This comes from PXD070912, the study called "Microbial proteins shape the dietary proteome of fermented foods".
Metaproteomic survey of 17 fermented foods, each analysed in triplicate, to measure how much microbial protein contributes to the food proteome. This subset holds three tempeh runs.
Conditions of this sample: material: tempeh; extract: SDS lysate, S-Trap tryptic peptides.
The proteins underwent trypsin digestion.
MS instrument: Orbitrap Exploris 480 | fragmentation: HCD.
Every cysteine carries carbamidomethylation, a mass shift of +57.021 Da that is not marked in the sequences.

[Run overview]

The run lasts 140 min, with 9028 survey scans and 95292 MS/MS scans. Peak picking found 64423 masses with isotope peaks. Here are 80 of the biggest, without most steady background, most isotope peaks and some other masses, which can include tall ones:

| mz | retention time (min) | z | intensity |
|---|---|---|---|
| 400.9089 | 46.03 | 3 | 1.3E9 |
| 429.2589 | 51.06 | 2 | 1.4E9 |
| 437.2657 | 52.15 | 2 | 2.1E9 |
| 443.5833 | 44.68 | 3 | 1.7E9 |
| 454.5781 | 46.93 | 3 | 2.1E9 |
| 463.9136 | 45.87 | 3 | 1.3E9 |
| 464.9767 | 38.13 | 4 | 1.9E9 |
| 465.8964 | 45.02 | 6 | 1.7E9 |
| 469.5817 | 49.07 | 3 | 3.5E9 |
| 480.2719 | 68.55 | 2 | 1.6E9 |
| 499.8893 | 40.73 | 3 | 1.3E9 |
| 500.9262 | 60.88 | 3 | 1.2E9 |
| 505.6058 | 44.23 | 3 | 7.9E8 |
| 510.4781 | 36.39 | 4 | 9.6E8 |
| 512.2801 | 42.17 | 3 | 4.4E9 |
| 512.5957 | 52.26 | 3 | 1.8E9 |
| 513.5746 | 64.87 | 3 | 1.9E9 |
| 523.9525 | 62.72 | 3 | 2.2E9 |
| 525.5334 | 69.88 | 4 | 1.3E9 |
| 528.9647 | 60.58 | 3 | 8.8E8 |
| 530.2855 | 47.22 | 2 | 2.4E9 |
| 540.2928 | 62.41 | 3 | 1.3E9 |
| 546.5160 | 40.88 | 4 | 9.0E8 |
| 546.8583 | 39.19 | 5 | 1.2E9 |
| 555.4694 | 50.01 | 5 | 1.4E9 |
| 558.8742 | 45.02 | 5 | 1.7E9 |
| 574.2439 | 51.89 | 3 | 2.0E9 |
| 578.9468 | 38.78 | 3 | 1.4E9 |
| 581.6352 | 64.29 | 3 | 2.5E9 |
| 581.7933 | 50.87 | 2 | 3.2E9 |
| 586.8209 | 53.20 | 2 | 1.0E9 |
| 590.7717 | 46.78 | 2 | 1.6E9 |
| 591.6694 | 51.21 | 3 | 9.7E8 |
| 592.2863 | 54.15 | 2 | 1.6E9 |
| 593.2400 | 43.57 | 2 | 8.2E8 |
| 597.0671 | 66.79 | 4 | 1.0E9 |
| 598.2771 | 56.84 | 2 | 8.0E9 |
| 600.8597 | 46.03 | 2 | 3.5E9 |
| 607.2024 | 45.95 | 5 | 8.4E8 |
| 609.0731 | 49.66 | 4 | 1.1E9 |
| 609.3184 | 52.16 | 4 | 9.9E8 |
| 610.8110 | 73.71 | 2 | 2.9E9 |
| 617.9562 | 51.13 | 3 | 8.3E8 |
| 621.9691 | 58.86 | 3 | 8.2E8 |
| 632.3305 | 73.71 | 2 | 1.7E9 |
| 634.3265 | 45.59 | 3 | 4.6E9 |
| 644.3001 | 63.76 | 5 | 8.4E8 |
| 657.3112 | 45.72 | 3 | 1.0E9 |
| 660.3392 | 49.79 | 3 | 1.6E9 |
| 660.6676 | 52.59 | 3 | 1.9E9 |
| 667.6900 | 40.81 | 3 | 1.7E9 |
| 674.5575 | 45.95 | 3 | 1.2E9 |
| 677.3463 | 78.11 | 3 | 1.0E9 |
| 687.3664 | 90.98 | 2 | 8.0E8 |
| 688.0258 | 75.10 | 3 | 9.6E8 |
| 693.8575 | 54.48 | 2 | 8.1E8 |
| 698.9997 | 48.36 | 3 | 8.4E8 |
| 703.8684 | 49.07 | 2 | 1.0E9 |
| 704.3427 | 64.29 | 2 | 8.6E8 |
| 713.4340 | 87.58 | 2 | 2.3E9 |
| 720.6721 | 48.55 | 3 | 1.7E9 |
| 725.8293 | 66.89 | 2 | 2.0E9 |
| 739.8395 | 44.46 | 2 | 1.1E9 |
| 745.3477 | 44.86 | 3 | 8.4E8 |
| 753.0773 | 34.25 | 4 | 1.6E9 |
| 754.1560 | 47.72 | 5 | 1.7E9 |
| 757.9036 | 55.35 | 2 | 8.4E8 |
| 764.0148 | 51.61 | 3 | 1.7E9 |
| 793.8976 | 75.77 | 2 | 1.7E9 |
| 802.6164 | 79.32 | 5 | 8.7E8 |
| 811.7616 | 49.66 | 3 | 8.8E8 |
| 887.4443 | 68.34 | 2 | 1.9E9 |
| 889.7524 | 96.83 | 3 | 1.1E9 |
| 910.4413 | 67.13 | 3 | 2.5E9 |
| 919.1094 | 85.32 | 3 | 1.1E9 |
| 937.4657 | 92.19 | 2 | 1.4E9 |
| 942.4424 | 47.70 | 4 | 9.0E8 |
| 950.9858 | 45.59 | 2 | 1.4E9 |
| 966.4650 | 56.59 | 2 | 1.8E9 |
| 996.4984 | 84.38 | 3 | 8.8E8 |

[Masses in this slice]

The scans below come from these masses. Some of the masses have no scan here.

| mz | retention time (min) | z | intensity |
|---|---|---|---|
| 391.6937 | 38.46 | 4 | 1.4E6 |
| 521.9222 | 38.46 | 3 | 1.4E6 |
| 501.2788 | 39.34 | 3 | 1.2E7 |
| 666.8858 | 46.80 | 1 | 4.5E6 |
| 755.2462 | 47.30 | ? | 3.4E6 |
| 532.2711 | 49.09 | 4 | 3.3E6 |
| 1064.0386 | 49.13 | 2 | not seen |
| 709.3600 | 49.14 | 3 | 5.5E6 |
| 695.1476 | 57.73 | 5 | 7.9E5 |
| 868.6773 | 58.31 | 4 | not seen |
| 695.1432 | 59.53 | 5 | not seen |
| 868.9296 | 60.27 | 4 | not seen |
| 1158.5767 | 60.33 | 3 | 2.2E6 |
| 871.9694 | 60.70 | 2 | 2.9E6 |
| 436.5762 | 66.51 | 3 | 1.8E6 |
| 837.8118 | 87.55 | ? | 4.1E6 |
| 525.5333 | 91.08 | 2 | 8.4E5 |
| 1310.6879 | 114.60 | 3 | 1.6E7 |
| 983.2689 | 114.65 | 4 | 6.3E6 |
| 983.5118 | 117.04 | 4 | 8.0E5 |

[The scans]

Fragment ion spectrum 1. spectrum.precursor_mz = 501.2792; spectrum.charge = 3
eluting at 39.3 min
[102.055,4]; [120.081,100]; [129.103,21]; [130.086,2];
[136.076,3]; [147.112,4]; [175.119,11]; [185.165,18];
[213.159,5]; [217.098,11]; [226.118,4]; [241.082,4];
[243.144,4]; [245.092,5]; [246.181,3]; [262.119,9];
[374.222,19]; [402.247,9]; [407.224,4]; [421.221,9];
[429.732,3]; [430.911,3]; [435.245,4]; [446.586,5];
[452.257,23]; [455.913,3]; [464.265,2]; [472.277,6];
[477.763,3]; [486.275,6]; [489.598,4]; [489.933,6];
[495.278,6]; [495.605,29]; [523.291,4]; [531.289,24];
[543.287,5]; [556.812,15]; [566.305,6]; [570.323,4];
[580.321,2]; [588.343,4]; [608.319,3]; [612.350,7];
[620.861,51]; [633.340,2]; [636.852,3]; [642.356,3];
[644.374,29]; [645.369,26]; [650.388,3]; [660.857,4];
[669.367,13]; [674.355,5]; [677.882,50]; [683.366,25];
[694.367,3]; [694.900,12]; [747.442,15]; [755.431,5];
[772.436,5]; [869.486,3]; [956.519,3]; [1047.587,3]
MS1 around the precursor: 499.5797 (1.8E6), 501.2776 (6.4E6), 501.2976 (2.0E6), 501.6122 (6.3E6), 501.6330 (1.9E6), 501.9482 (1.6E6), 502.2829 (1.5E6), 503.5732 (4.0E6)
Assignments: immonium E = 102.055, immonium F = 120.081, y1 = 175.119, int. PQ = 226.118, int. NK = 243.144, b2-NH3 = 245.092, b2 = 262.119, y3 = 402.247, b7-NH3 2+ = 421.221, b7 2+ = 429.732, y7 2+ = 435.245, y11 3+ = 452.257, b8-NH3 2+ = 477.763, b8 2+ = 486.275, parent-H2O 3+ = 495.278, parent-NH3 3+ = 495.605, y4 = 531.289, y9 2+ = 556.812, y10-NH3 2+ = 612.350, y10 2+ = 620.861, y5 = 644.374, y11-NH3 2+ = 669.367, y11 2+ = 677.882, y6 = 772.436, y7 = 869.486, y8 = 956.519
Hits: {"FNKRSPQLENLR": 0.99}
Apparently also in the isolation window: IVNKDGKPYIQVK (3+, m/z 501.30): y1 = 147.112, b2 = 213.159, y2 = 246.181, b5 = 570.323, y5 = 650.388, y6 = 747.442, y9 = 1047.587

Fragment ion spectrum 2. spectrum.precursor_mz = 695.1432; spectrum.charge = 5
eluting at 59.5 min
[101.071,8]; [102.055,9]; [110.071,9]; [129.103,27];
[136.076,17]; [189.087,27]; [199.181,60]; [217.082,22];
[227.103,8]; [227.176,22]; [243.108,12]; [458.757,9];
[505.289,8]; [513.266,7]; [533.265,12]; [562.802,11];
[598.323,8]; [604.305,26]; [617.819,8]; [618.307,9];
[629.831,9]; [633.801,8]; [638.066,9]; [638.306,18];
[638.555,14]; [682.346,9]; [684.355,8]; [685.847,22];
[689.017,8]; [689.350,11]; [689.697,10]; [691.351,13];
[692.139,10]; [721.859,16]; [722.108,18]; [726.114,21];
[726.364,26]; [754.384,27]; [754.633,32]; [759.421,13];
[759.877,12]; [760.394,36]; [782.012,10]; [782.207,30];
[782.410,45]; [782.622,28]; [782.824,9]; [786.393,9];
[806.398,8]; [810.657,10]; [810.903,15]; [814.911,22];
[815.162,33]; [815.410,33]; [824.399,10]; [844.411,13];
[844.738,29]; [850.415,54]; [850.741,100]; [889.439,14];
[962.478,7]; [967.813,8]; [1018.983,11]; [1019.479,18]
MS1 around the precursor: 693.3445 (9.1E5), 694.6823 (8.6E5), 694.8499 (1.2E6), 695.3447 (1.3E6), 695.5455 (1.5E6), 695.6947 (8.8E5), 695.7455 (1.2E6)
Assignments: immonium Q = 101.071, immonium E = 102.055, immonium H = 110.071, y1-H2O = 129.103, immonium Y = 136.076, a2 = 189.087, b2 = 217.082, y9 2+ = 505.289, y10 2+ = 562.802, y7 = 759.421
Hits: {"SENQIQDNGQKGYGGAKDTIGSVDHITTPLAEK": 0.60}
Apparently also in the isolation window: LPADKAATLQDAEGVASAEAR (3+, m/z 695.36): y5 = 533.265, y6 = 604.305, y8 = 760.394, y9 = 889.439

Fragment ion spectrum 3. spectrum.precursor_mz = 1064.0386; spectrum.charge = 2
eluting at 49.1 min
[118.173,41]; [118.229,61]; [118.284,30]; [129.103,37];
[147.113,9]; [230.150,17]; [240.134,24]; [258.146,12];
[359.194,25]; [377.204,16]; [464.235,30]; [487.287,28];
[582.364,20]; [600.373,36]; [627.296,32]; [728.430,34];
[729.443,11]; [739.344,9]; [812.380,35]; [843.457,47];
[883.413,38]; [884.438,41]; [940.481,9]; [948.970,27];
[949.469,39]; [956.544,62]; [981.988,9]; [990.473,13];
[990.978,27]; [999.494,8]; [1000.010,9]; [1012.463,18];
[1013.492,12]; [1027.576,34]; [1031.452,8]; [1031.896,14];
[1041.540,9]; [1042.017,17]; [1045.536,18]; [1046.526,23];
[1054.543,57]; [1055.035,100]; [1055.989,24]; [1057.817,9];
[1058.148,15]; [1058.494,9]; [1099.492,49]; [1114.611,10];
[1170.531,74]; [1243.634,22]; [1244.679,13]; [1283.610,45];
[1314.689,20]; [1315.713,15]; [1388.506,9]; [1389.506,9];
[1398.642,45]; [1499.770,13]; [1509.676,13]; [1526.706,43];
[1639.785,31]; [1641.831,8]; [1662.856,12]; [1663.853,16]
Assignments: y1-H2O = 129.103, y1 = 147.113, b2 = 230.150, y2-H2O = 258.146, b3 = 359.194, y3 = 377.204, y4 = 464.235, b4 = 487.287, b5-H2O = 582.364, b5 = 600.373, y5 = 627.296, b6 = 728.430, y7 = 812.380, b7 = 843.457, y8 = 883.413, y16 2+ = 884.438, y17 2+ = 948.970, y17 2+ M+1 = 949.469, b8 = 956.544, b18 2+ = 990.473, b18 2+ M+1 = 990.978, y9 = 1012.463, b9 = 1027.576, y10 = 1099.492, b10 = 1114.611, y11 = 1170.531, y12 = 1283.610, b12 = 1314.689, y13 = 1398.642, b14 = 1499.770, y14-NH3 = 1509.676, y14 = 1526.706, y15 = 1639.785
Hits: {"TKEKLQDIASEAGQYSTEK with an M+1 precursor": 0.99}

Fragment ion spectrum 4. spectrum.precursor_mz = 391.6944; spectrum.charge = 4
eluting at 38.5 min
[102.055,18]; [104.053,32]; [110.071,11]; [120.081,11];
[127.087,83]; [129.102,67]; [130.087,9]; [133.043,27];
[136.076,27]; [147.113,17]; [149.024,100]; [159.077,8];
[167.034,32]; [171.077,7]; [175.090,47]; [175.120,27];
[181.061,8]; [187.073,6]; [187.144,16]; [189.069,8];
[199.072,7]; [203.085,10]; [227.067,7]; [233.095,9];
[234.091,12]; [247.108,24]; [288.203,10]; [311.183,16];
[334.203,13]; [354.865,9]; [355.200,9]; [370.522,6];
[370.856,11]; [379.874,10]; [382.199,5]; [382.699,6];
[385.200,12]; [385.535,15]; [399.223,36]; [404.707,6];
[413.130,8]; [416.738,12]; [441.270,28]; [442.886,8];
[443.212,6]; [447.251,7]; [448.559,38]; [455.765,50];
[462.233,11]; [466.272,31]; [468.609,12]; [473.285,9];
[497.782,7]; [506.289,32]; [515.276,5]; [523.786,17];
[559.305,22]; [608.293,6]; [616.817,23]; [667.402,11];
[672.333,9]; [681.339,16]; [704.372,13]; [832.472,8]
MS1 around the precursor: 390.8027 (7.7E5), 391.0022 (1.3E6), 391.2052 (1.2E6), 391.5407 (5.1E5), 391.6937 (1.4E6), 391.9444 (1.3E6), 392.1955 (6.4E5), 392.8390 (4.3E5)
Assignments: immonium E = 102.055, immonium M = 104.053, y1-H2O = 129.102, y1-NH3 = 130.087, y1 = 147.113, a2 = 175.090, b2 = 203.085, y7 3+ = 311.183, y6 2+ = 416.738, y3 = 462.233, y7 2+ = 466.272, y8-NH3 2+ = 515.276, y8 2+ = 523.786, y9 2+ = 559.305, y10 2+ = 616.817, y11-H2O 2+ = 672.333, y11 2+ = 681.339, y5 = 704.372, y6 = 832.472
Hits: {"AMEDADVKNKWEK": 0.99}

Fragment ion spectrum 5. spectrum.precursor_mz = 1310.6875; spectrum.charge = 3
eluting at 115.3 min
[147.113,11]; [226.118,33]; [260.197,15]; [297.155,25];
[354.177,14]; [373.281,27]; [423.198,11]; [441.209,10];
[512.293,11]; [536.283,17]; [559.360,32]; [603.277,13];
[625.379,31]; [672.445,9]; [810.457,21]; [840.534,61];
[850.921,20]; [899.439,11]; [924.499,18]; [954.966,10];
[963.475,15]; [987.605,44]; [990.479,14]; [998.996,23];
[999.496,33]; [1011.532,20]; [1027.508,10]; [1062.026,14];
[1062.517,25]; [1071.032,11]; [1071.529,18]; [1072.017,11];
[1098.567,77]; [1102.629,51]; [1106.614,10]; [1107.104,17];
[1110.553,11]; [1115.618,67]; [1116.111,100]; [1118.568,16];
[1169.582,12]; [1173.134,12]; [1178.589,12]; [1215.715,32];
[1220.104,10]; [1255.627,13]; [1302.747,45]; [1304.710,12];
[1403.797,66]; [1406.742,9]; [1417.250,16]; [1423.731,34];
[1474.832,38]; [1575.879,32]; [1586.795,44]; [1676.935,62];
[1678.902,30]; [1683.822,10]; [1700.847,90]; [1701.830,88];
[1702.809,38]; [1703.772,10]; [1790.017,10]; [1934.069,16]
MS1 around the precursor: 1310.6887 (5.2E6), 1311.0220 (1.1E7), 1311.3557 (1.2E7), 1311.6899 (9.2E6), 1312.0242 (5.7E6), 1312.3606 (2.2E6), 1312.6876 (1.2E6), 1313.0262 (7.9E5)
Assignments: y1 = 147.113, int. PQ = 226.118, y2 = 260.197, int. PQA = 297.155, int. PQAG = 354.177, y3 = 373.281, int. PQAGS = 441.209, b4 = 512.293, y4 = 559.360, int. PDIYN = 603.277, b5 = 625.379, y5 = 672.445, b7 = 810.457, y7 = 840.534, b15 2+ = 850.921, b16 2+ = 899.439, b8 = 924.499, b17-NH3 2+ = 954.966, b17 2+ = 963.475, y8 = 987.605, b18-NH3 2+ = 990.479, b18 2+ = 998.996, b18 2+ M+1 = 999.496, b9 = 1011.532, b19 2+ = 1027.508, b20-H2O 2+ = 1062.026, b20-NH3 2+ = 1062.517, b20 2+ = 1071.032, b20 2+ M+1 = 1071.529, b10 = 1098.567, y9 = 1102.629, y21-H2O 2+ = 1106.614, y21-NH3 2+ = 1107.104, y21 2+ = 1115.618, y21 2+ M+1 = 1116.111, b21-H2O 2+ = 1118.568, b22-NH3 2+ = 1169.582, b11-NH3 = 1178.589, y10 = 1215.715, b23-NH3 2+ = 1220.104, b24-NH3 2+ = 1255.627, y11 = 1302.747, y12 = 1403.797, b13 = 1423.731, y13 = 1474.832, y14 = 1575.879, b14 = 1586.795, y15 = 1676.935, b15-NH3 = 1683.822, b15 = 1700.847, y16 = 1790.017, y18 = 1934.069
Hits: {"LRQNIGQNSSPDIYNPQAGSITTATSLDFPALWLLK": 0.99}

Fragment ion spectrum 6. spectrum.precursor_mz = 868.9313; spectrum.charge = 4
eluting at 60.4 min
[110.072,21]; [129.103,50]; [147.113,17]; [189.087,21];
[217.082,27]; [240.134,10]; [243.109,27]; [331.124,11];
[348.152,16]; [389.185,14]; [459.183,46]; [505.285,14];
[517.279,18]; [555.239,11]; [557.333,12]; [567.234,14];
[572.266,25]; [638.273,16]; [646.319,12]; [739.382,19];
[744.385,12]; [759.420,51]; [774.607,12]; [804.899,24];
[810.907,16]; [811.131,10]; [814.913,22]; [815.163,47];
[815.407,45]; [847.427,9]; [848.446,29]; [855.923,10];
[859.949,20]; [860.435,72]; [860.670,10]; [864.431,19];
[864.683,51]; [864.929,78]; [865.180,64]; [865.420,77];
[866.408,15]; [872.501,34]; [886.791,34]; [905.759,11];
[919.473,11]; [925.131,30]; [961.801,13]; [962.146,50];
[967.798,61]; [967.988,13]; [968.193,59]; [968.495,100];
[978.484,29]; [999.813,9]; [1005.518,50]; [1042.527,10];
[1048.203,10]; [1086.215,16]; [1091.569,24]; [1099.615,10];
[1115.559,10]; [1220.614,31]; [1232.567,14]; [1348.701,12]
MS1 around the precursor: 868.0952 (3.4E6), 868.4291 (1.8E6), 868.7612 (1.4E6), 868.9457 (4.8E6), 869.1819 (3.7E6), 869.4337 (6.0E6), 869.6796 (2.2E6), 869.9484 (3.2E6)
Assignments: immonium H = 110.072, y1-H2O = 129.103, y1 = 147.113, a2 = 189.087, b2 = 217.082, int. NQ = 243.109, b3 = 331.124, b4 = 459.183, y9 2+ = 505.285, b5-NH3 = 555.239, y5 = 557.333, b5 = 572.266, y7 = 759.420, y31 4+ = 814.913, y31 4+ M+1 = 815.163, y31 4+ M+2 = 815.407, y25 3+ = 848.446, parent-H2O 4+ = 864.431, parent-NH3 4+ = 864.683, parent-NH3 4+ M+1 = 864.929, parent-NH3 4+ M+2 = 865.180, y8 = 872.501, y26 3+ = 886.791, y27 3+ = 925.131, y28 3+ = 967.798, y19-NH3 2+ = 968.495, y20 2+ = 1005.518, y30 3+ = 1048.203, y31 3+ = 1086.215, y22 2+ = 1115.559, b24 2+ = 1232.567
Hits: {"SENQIQDN[Deamidated]GQKGYGGAKDTIGSVDHITTPLAEK": 0.55, "SENQIQDNGQKGYGGAKDTIGSVDHITTPLAEK with an M+1 precursor": 0.25}

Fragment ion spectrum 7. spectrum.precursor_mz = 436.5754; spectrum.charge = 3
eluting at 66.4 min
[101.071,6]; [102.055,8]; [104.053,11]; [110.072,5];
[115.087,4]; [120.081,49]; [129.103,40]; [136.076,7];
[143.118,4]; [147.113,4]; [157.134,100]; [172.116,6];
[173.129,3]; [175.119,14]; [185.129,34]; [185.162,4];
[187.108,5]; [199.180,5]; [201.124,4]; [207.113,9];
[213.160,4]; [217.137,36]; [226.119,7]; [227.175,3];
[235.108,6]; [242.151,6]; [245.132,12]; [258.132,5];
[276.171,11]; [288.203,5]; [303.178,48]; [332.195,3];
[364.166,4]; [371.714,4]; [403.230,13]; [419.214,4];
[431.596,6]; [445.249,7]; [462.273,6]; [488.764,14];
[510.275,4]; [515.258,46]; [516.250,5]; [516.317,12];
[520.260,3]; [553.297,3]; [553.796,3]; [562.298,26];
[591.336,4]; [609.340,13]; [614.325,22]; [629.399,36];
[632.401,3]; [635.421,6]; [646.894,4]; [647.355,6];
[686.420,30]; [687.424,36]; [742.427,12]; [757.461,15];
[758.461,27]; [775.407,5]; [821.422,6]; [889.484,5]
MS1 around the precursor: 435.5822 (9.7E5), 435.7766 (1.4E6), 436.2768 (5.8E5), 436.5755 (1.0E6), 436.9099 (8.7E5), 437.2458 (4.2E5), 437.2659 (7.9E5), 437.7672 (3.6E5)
Assignments: immonium Q = 101.071, immonium F = 120.081, a2 = 157.134, y1 = 175.119, b2 = 185.129, int. FS-CO = 207.113, int. FS = 235.108, y4 2+ = 258.132, int. FK = 276.171, y2 = 303.178, b3 = 332.195, y6 2+ = 371.714, y7 2+ = 445.249, int. SFKV = 462.273, y8 2+ = 488.764, y4 = 515.258, y9-H2O 2+ = 553.297, y9-H2O 2+ M+1 = 553.796, y9 2+ = 562.298, y5 = 614.325, y6 = 742.427, y7 = 889.484
Hits: {"AIFSFKVPDQR": 0.99}

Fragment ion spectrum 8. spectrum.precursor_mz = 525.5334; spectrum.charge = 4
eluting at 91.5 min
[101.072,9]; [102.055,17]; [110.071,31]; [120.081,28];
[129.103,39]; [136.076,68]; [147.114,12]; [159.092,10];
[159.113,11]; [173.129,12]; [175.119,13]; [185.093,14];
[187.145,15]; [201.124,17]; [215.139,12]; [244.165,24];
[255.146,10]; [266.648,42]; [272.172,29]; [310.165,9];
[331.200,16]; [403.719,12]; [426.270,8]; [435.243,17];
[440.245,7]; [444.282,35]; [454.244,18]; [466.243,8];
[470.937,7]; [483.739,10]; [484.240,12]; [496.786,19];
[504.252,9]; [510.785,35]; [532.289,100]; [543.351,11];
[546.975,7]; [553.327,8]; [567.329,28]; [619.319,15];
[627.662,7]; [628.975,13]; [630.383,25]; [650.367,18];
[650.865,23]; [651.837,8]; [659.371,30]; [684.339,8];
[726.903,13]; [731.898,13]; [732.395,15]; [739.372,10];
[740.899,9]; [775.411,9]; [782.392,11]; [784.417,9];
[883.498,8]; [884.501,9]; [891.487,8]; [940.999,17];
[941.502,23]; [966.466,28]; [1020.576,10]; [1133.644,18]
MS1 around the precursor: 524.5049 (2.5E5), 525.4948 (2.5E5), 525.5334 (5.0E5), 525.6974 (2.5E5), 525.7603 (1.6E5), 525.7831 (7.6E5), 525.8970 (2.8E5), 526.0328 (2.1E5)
Assignments: immonium H = 110.071, immonium Y = 136.076, y1 = 175.119, a2 = 187.145, b2 = 215.139, y2-NH3 = 255.146, y4 2+ = 266.648, y2 = 272.172, y5 2+ = 310.165, y8 2+ = 483.739, y8 2+ M+1 = 484.240, y4 = 532.289, y5 = 619.319, b12-NH3 2+ = 650.367, b12-NH3 2+ M+1 = 650.865, b13-NH3 2+ = 731.898, b13-NH3 2+ M+1 = 732.395, b14-NH3 2+ = 775.411, y6 = 782.392, y8 = 966.466
Hits: {"LTLNRNGLHLPSYSPYPR with an M+1 precursor": 0.90}

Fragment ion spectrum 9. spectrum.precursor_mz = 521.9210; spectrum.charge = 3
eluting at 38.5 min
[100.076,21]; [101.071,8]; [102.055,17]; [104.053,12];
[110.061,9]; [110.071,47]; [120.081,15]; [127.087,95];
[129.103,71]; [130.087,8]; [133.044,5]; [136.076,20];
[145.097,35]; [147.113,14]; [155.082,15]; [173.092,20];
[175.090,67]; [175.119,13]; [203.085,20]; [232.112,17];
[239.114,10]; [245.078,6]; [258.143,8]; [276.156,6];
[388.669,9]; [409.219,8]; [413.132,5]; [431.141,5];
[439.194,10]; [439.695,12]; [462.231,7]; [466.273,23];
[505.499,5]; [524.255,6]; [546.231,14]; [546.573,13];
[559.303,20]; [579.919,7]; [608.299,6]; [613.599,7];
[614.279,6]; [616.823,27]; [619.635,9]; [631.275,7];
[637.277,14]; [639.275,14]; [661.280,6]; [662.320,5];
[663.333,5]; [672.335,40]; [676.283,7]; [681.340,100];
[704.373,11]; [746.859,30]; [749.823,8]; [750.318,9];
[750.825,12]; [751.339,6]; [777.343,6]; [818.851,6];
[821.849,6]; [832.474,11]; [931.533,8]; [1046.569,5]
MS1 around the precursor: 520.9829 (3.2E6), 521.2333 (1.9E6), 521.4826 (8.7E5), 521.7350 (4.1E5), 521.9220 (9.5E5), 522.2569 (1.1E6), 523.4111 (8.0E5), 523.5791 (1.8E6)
The same neutral mass as scan 4, in a different charge state and at about the same time. Recurring here: that scan's y1, y3, y5, y6, y7 2+, y9 2+, y10 2+ and y11 2+.
Assignments: immonium E = 102.055, immonium M = 104.053, y1-H2O = 129.103, y1-NH3 = 130.087, y1 = 147.113, a2 = 175.090, b2 = 203.085, y2-H2O = 258.143, y2 = 276.156, int. EDAD = 431.141, y3 = 462.231, y7 2+ = 466.273, y9 2+ = 559.303, y10-NH3 2+ = 608.299, y10 2+ = 616.823, y11-H2O 2+ = 672.335, y11 2+ = 681.340, y5 = 704.373, y12 2+ = 746.859, y6 = 832.474, y7 = 931.533, y8 = 1046.569
Hits: {"AMEDADVKNKWEK": 0.99}

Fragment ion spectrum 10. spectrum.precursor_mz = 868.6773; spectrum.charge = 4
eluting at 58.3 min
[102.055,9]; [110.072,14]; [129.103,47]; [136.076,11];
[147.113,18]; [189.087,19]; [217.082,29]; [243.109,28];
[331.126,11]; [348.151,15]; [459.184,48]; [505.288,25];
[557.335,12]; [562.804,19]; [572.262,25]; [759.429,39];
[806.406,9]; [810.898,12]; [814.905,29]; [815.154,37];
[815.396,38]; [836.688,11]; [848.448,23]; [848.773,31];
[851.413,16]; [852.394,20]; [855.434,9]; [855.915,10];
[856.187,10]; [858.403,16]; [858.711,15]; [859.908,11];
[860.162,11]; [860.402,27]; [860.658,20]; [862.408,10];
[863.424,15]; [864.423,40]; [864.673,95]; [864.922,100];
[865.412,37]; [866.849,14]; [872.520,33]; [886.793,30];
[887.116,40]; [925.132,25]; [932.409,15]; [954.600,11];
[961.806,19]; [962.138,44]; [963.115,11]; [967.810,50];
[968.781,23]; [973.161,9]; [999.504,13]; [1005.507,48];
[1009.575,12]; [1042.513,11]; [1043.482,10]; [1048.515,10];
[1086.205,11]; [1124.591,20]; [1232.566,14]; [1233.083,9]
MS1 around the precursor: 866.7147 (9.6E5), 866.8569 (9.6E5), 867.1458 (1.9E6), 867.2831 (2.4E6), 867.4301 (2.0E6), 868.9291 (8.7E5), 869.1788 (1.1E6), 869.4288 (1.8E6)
Assignments: immonium E = 102.055, immonium H = 110.072, y1-H2O = 129.103, immonium Y = 136.076, y1 = 147.113, a2 = 189.087, b2 = 217.082, b3 = 331.126, b4 = 459.184, y9 2+ = 505.288, y5 = 557.335, y10 2+ = 562.804, b5 = 572.262, y7 = 759.429, y25 3+ = 848.448, parent-NH3 4+ = 864.423, parent-NH3 4+ M+1 = 864.673, parent-NH3 4+ M+2 = 864.922, y8 = 872.520, y9 = 1009.575, b30 3+ = 1042.513, y10 = 1124.591
Hits: {"SENQIQDNGQKGYGGAKDTIGSVDHITTPLAEK": 0.90}

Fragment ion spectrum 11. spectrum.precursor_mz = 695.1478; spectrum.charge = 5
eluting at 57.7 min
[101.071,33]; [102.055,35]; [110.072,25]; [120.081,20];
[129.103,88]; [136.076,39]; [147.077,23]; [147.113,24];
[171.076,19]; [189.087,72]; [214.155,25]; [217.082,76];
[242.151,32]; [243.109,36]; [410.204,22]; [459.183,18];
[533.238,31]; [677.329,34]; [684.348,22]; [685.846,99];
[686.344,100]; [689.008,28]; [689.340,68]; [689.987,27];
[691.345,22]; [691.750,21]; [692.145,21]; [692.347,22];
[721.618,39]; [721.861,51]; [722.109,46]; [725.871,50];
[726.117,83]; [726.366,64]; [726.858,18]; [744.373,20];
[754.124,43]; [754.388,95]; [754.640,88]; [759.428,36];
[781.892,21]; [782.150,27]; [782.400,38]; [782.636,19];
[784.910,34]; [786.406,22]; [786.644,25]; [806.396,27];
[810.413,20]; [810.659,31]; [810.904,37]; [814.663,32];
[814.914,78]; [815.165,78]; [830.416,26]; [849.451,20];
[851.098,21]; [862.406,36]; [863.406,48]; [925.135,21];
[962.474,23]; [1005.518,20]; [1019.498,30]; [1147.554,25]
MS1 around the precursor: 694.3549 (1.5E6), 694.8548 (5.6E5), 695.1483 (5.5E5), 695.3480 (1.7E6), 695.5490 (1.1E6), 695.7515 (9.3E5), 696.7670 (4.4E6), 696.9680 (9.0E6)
The same neutral mass as scan 10, at another charge. Recurring here: that scan's b2, b4, y1 and y7.
Assignments: immonium Q = 101.071, immonium E = 102.055, immonium H = 110.072, y1-H2O = 129.103, immonium Y = 136.076, y1 = 147.113, a2 = 189.087, b2 = 217.082, b4 = 459.183, parent-NH3 5+ = 691.750, y7 = 759.428, y20 2+ = 1005.518
Hits: {"SENQIQDNGQKGYGGAKDTIGSVDHITTPLAEK": 0.60}

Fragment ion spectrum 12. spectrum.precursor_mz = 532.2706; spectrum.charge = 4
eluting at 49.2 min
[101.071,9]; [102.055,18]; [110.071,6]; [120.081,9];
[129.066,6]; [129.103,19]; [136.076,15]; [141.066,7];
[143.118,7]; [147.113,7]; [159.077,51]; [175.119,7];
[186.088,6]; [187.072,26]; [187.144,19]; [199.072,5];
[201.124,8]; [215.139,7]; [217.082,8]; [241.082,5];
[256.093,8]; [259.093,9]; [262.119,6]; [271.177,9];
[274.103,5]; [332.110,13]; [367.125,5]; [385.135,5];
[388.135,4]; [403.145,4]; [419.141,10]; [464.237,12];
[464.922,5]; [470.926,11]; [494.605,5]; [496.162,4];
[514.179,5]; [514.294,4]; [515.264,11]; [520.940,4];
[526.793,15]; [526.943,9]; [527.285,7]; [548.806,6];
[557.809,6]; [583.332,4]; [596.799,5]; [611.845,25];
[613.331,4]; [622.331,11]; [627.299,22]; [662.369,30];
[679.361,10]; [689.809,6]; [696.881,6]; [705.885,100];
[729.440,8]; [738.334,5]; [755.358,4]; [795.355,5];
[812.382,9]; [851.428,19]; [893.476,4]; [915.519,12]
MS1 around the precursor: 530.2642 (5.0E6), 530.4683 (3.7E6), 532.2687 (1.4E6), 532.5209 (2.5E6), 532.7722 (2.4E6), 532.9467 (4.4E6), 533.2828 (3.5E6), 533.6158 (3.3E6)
Assignments: immonium Q = 101.071, immonium E = 102.055, y1-H2O = 129.103, immonium Y = 136.076, y1 = 147.113, y4 = 464.237, b9 2+ = 514.294, b10-H2O 2+ = 548.806, b10 2+ = 557.809, b11-H2O 2+ = 613.331, b11 2+ = 622.331, y5 = 627.299, y6-NH3 = 738.334, y6 = 755.358, y7-NH3 = 795.355, y7 = 812.382
Hits: {"TKEKLQDIASEAGQYSTEK": 0.90}

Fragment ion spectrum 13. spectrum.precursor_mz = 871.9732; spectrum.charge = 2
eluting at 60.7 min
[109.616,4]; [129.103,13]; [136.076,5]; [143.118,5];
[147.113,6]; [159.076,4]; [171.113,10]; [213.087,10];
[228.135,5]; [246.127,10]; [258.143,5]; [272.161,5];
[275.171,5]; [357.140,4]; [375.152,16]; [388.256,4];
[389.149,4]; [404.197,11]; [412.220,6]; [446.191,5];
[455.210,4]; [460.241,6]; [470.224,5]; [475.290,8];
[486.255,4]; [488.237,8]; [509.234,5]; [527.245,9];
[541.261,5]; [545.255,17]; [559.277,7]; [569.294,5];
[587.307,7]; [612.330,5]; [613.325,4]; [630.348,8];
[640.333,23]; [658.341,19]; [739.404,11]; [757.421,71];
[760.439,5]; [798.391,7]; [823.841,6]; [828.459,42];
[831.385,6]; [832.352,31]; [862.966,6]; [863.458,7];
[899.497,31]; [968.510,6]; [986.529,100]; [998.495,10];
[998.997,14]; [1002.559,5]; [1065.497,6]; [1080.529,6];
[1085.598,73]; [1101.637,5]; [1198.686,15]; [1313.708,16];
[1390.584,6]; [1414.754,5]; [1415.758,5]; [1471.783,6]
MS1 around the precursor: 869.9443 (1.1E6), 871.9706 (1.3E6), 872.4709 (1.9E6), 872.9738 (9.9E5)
Assignments: y1-H2O = 129.103, a2 = 143.118, y1 = 147.113, int. TG = 159.076, b2 = 171.113, y2-NH3 = 258.143, b3 = 272.161, y2 = 275.171, int. TGTD = 375.152, y3 = 388.256, b5-H2O = 412.220, y4 = 475.290, b6-H2O = 527.245, b6 = 545.255, a7 = 630.348, b7-H2O = 640.333, b7 = 658.341, b8-H2O = 739.404, y8 = 828.459, parent-H2O 2+ = 862.966, parent-NH3 2+ = 863.458, y9 = 899.497, b11-H2O = 968.510, y11 = 1085.598, y12 = 1198.686, y13 = 1313.708, y14 = 1414.754, y14 M+1 = 1415.758, y15 = 1471.783
Hits: {"VATGTDIVSAAPNASLQK": 0.99}

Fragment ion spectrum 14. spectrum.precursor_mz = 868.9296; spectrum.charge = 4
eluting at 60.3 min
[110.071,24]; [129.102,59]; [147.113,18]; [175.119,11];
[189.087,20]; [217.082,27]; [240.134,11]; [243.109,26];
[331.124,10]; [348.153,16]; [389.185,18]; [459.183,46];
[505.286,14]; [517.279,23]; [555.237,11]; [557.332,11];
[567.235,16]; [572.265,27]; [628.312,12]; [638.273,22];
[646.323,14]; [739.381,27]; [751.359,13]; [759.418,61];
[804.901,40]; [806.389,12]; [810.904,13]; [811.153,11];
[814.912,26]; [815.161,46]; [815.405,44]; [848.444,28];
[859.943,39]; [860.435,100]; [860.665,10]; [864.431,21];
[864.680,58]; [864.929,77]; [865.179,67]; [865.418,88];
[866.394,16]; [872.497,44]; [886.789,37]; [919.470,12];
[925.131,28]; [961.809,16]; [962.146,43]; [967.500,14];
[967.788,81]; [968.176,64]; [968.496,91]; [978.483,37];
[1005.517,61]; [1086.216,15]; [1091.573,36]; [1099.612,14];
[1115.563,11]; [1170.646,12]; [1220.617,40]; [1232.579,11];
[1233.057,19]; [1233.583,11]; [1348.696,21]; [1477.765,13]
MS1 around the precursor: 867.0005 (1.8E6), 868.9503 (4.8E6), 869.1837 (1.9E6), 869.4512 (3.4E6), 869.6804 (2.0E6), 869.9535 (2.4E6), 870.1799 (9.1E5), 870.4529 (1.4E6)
Relative to scan 10, the neutral mass is about 1.01 Da heavier. Shared peaks include scan 10's b3, b4, b5, y1, y5, y7, y9 2+ and y25 3+.
Assignments: immonium H = 110.071, y1-H2O = 129.102, y1 = 147.113, a2 = 189.087, b2 = 217.082, b3 = 331.124, b4 = 459.183, y9 2+ = 505.286, b5-NH3 = 555.237, y5 = 557.332, b5 = 572.265, y7 = 759.418, y31 4+ = 814.912, y31 4+ M+1 = 815.161, y31 4+ M+2 = 815.405, y25 3+ = 848.444, parent-H2O 4+ = 864.431, parent-NH3 4+ = 864.680, parent-NH3 4+ M+1 = 864.929, parent-NH3 4+ M+2 = 865.179, y8 = 872.497, y26 3+ = 886.789, y27 3+ = 925.131, y19-NH3 2+ = 968.496, y20 2+ = 1005.517, y31 3+ = 1086.216, y22 2+ = 1115.563, b24 2+ = 1232.579
Hits: {"SENQIQDN[Deamidated]GQKGYGGAKDTIGSVDHITTPLAEK": 0.65, "SENQIQDNGQKGYGGAKDTIGSVDHITTPLAEK with an M+1 precursor": 0.15}

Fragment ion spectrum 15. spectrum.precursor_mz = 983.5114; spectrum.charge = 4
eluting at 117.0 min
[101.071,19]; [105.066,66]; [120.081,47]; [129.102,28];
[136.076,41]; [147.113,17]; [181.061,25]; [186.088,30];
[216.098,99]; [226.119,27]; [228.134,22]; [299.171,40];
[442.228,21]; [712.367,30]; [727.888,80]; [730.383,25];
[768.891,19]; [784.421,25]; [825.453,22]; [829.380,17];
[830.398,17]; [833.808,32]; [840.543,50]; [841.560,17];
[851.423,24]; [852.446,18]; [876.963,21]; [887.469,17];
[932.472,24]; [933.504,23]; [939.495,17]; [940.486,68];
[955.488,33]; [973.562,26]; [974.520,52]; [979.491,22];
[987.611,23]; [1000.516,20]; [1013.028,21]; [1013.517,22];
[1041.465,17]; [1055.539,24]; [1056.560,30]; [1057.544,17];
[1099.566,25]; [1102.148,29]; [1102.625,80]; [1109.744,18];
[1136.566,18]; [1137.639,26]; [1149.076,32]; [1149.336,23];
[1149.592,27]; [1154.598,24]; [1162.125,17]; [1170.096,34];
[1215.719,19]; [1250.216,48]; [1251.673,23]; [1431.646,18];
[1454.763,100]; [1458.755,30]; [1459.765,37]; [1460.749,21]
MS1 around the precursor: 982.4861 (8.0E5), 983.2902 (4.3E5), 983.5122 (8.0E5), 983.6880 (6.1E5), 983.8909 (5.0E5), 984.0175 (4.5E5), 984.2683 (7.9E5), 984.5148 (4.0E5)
Assignments: immonium Q = 101.071, immonium F = 120.081, y1-H2O = 129.102, immonium Y = 136.076, y1 = 147.113, y7 = 840.543, b15 2+ = 851.423, y8 = 987.611, b10 = 1099.566, y9 = 1102.625, b22-NH3 2+ = 1170.096, y10 = 1215.719
Hits: {"LRQN[Deamidated]IGQNSSPDIYNPQAGSITTATSLDFPALWLLK": 0.20, "LRQNIGQN[Deamidated]SSPDIYNPQAGSITTATSLDFPALWLLK": 0.15, "LRQNIGQNSSPDIYN[Deamidated]PQAGSITTATSLDFPALWLLK": 0.05, "LRQ[Deamidated]NIGQNSSPDIYNPQAGSITTATSLDFPALWLLK": 0.05}
Localization is not certain.

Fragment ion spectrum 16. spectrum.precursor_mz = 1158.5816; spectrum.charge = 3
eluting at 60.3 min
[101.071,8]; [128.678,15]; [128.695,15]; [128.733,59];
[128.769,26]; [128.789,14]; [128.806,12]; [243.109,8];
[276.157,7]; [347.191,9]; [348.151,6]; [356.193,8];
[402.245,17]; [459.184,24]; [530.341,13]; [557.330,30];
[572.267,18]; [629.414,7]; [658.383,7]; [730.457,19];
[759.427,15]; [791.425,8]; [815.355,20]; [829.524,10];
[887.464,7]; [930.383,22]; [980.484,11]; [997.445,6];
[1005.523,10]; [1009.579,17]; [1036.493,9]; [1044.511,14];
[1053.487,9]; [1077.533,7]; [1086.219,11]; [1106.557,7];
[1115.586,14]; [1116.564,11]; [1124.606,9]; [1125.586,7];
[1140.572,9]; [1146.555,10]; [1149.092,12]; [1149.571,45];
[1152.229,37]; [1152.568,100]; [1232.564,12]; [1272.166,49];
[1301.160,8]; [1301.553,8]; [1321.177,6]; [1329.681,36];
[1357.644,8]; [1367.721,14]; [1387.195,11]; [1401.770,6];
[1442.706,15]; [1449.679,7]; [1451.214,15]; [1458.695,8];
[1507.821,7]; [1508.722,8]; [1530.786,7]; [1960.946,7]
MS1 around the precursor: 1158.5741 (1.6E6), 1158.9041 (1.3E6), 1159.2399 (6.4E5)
Assignments: immonium Q = 101.071, int. NQ = 243.109, y2 = 276.157, y3 = 347.191, int. NQI = 356.193, b4 = 459.184, y5 = 557.330, b5 = 572.267, y6 = 658.383, y7 = 759.427, y15 2+ = 791.425, b7 = 815.355, b8 = 930.383, y20 2+ = 1005.523, y9 = 1009.579, b20 2+ = 1053.487, y31 3+ = 1086.219, y22-H2O 2+ = 1106.557, y22 2+ = 1115.586, y10 = 1124.606, parent-H2O 3+ = 1152.229, parent-NH3 3+ = 1152.568, b24 2+ = 1232.564, y25 2+ = 1272.166, y26-NH3 2+ = 1321.177, y26 2+ = 1329.681, b26 2+ = 1357.644, y13 = 1367.721, y27 2+ = 1387.195, y28-NH3 2+ = 1442.706, b28-H2O 2+ = 1449.679, y28 2+ = 1451.214, b28 2+ = 1458.695
Hits: {"SENQIQDN[Deamidated]GQKGYGGAKDTIGSVDHITTPLAEK with an M+1 precursor": 0.90}

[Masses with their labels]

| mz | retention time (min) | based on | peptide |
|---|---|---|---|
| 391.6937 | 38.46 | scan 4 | AMEDADVKNKWEK |
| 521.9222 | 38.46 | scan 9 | AMEDADVKNKWEK |
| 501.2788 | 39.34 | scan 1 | FNKRSPQLENLR |
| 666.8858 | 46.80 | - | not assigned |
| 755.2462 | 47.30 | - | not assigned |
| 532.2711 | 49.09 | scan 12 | TKEKLQDIASEAGQYSTEK |
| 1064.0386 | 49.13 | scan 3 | TKEKLQDIASEAGQYSTEK with an M+1 precursor |
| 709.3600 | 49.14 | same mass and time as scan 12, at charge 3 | TKEKLQDIASEAGQYSTEK |
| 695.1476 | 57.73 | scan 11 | SENQIQDNGQKGYGGAKDTIGSVDHITTPLAEK (uncertain) |
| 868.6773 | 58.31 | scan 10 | SENQIQDNGQKGYGGAKDTIGSVDHITTPLAEK |
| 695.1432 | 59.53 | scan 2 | SENQIQDNGQKGYGGAKDTIGSVDHITTPLAEK (uncertain) |
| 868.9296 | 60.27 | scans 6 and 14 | SENQIQDN[Deamidated]GQKGYGGAKDTIGSVDHITTPLAEK (uncertain) |
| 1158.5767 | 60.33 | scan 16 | SENQIQDN[Deamidated]GQKGYGGAKDTIGSVDHITTPLAEK with an M+1 precursor |
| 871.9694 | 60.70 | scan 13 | VATGTDIVSAAPNASLQK |
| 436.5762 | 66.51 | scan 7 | AIFSFKVPDQR |
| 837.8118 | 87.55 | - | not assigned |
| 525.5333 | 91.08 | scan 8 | LTLNRNGLHLPSYSPYPR with an M+1 precursor |
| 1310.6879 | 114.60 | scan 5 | LRQNIGQNSSPDIYNPQAGSITTATSLDFPALWLLK |
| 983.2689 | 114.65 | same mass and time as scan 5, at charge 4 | LRQNIGQNSSPDIYNPQAGSITTATSLDFPALWLLK |
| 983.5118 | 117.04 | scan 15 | LRQN[Deamidated]IGQNSSPDIYNPQAGSITTATSLDFPALWLLK (only a guess) |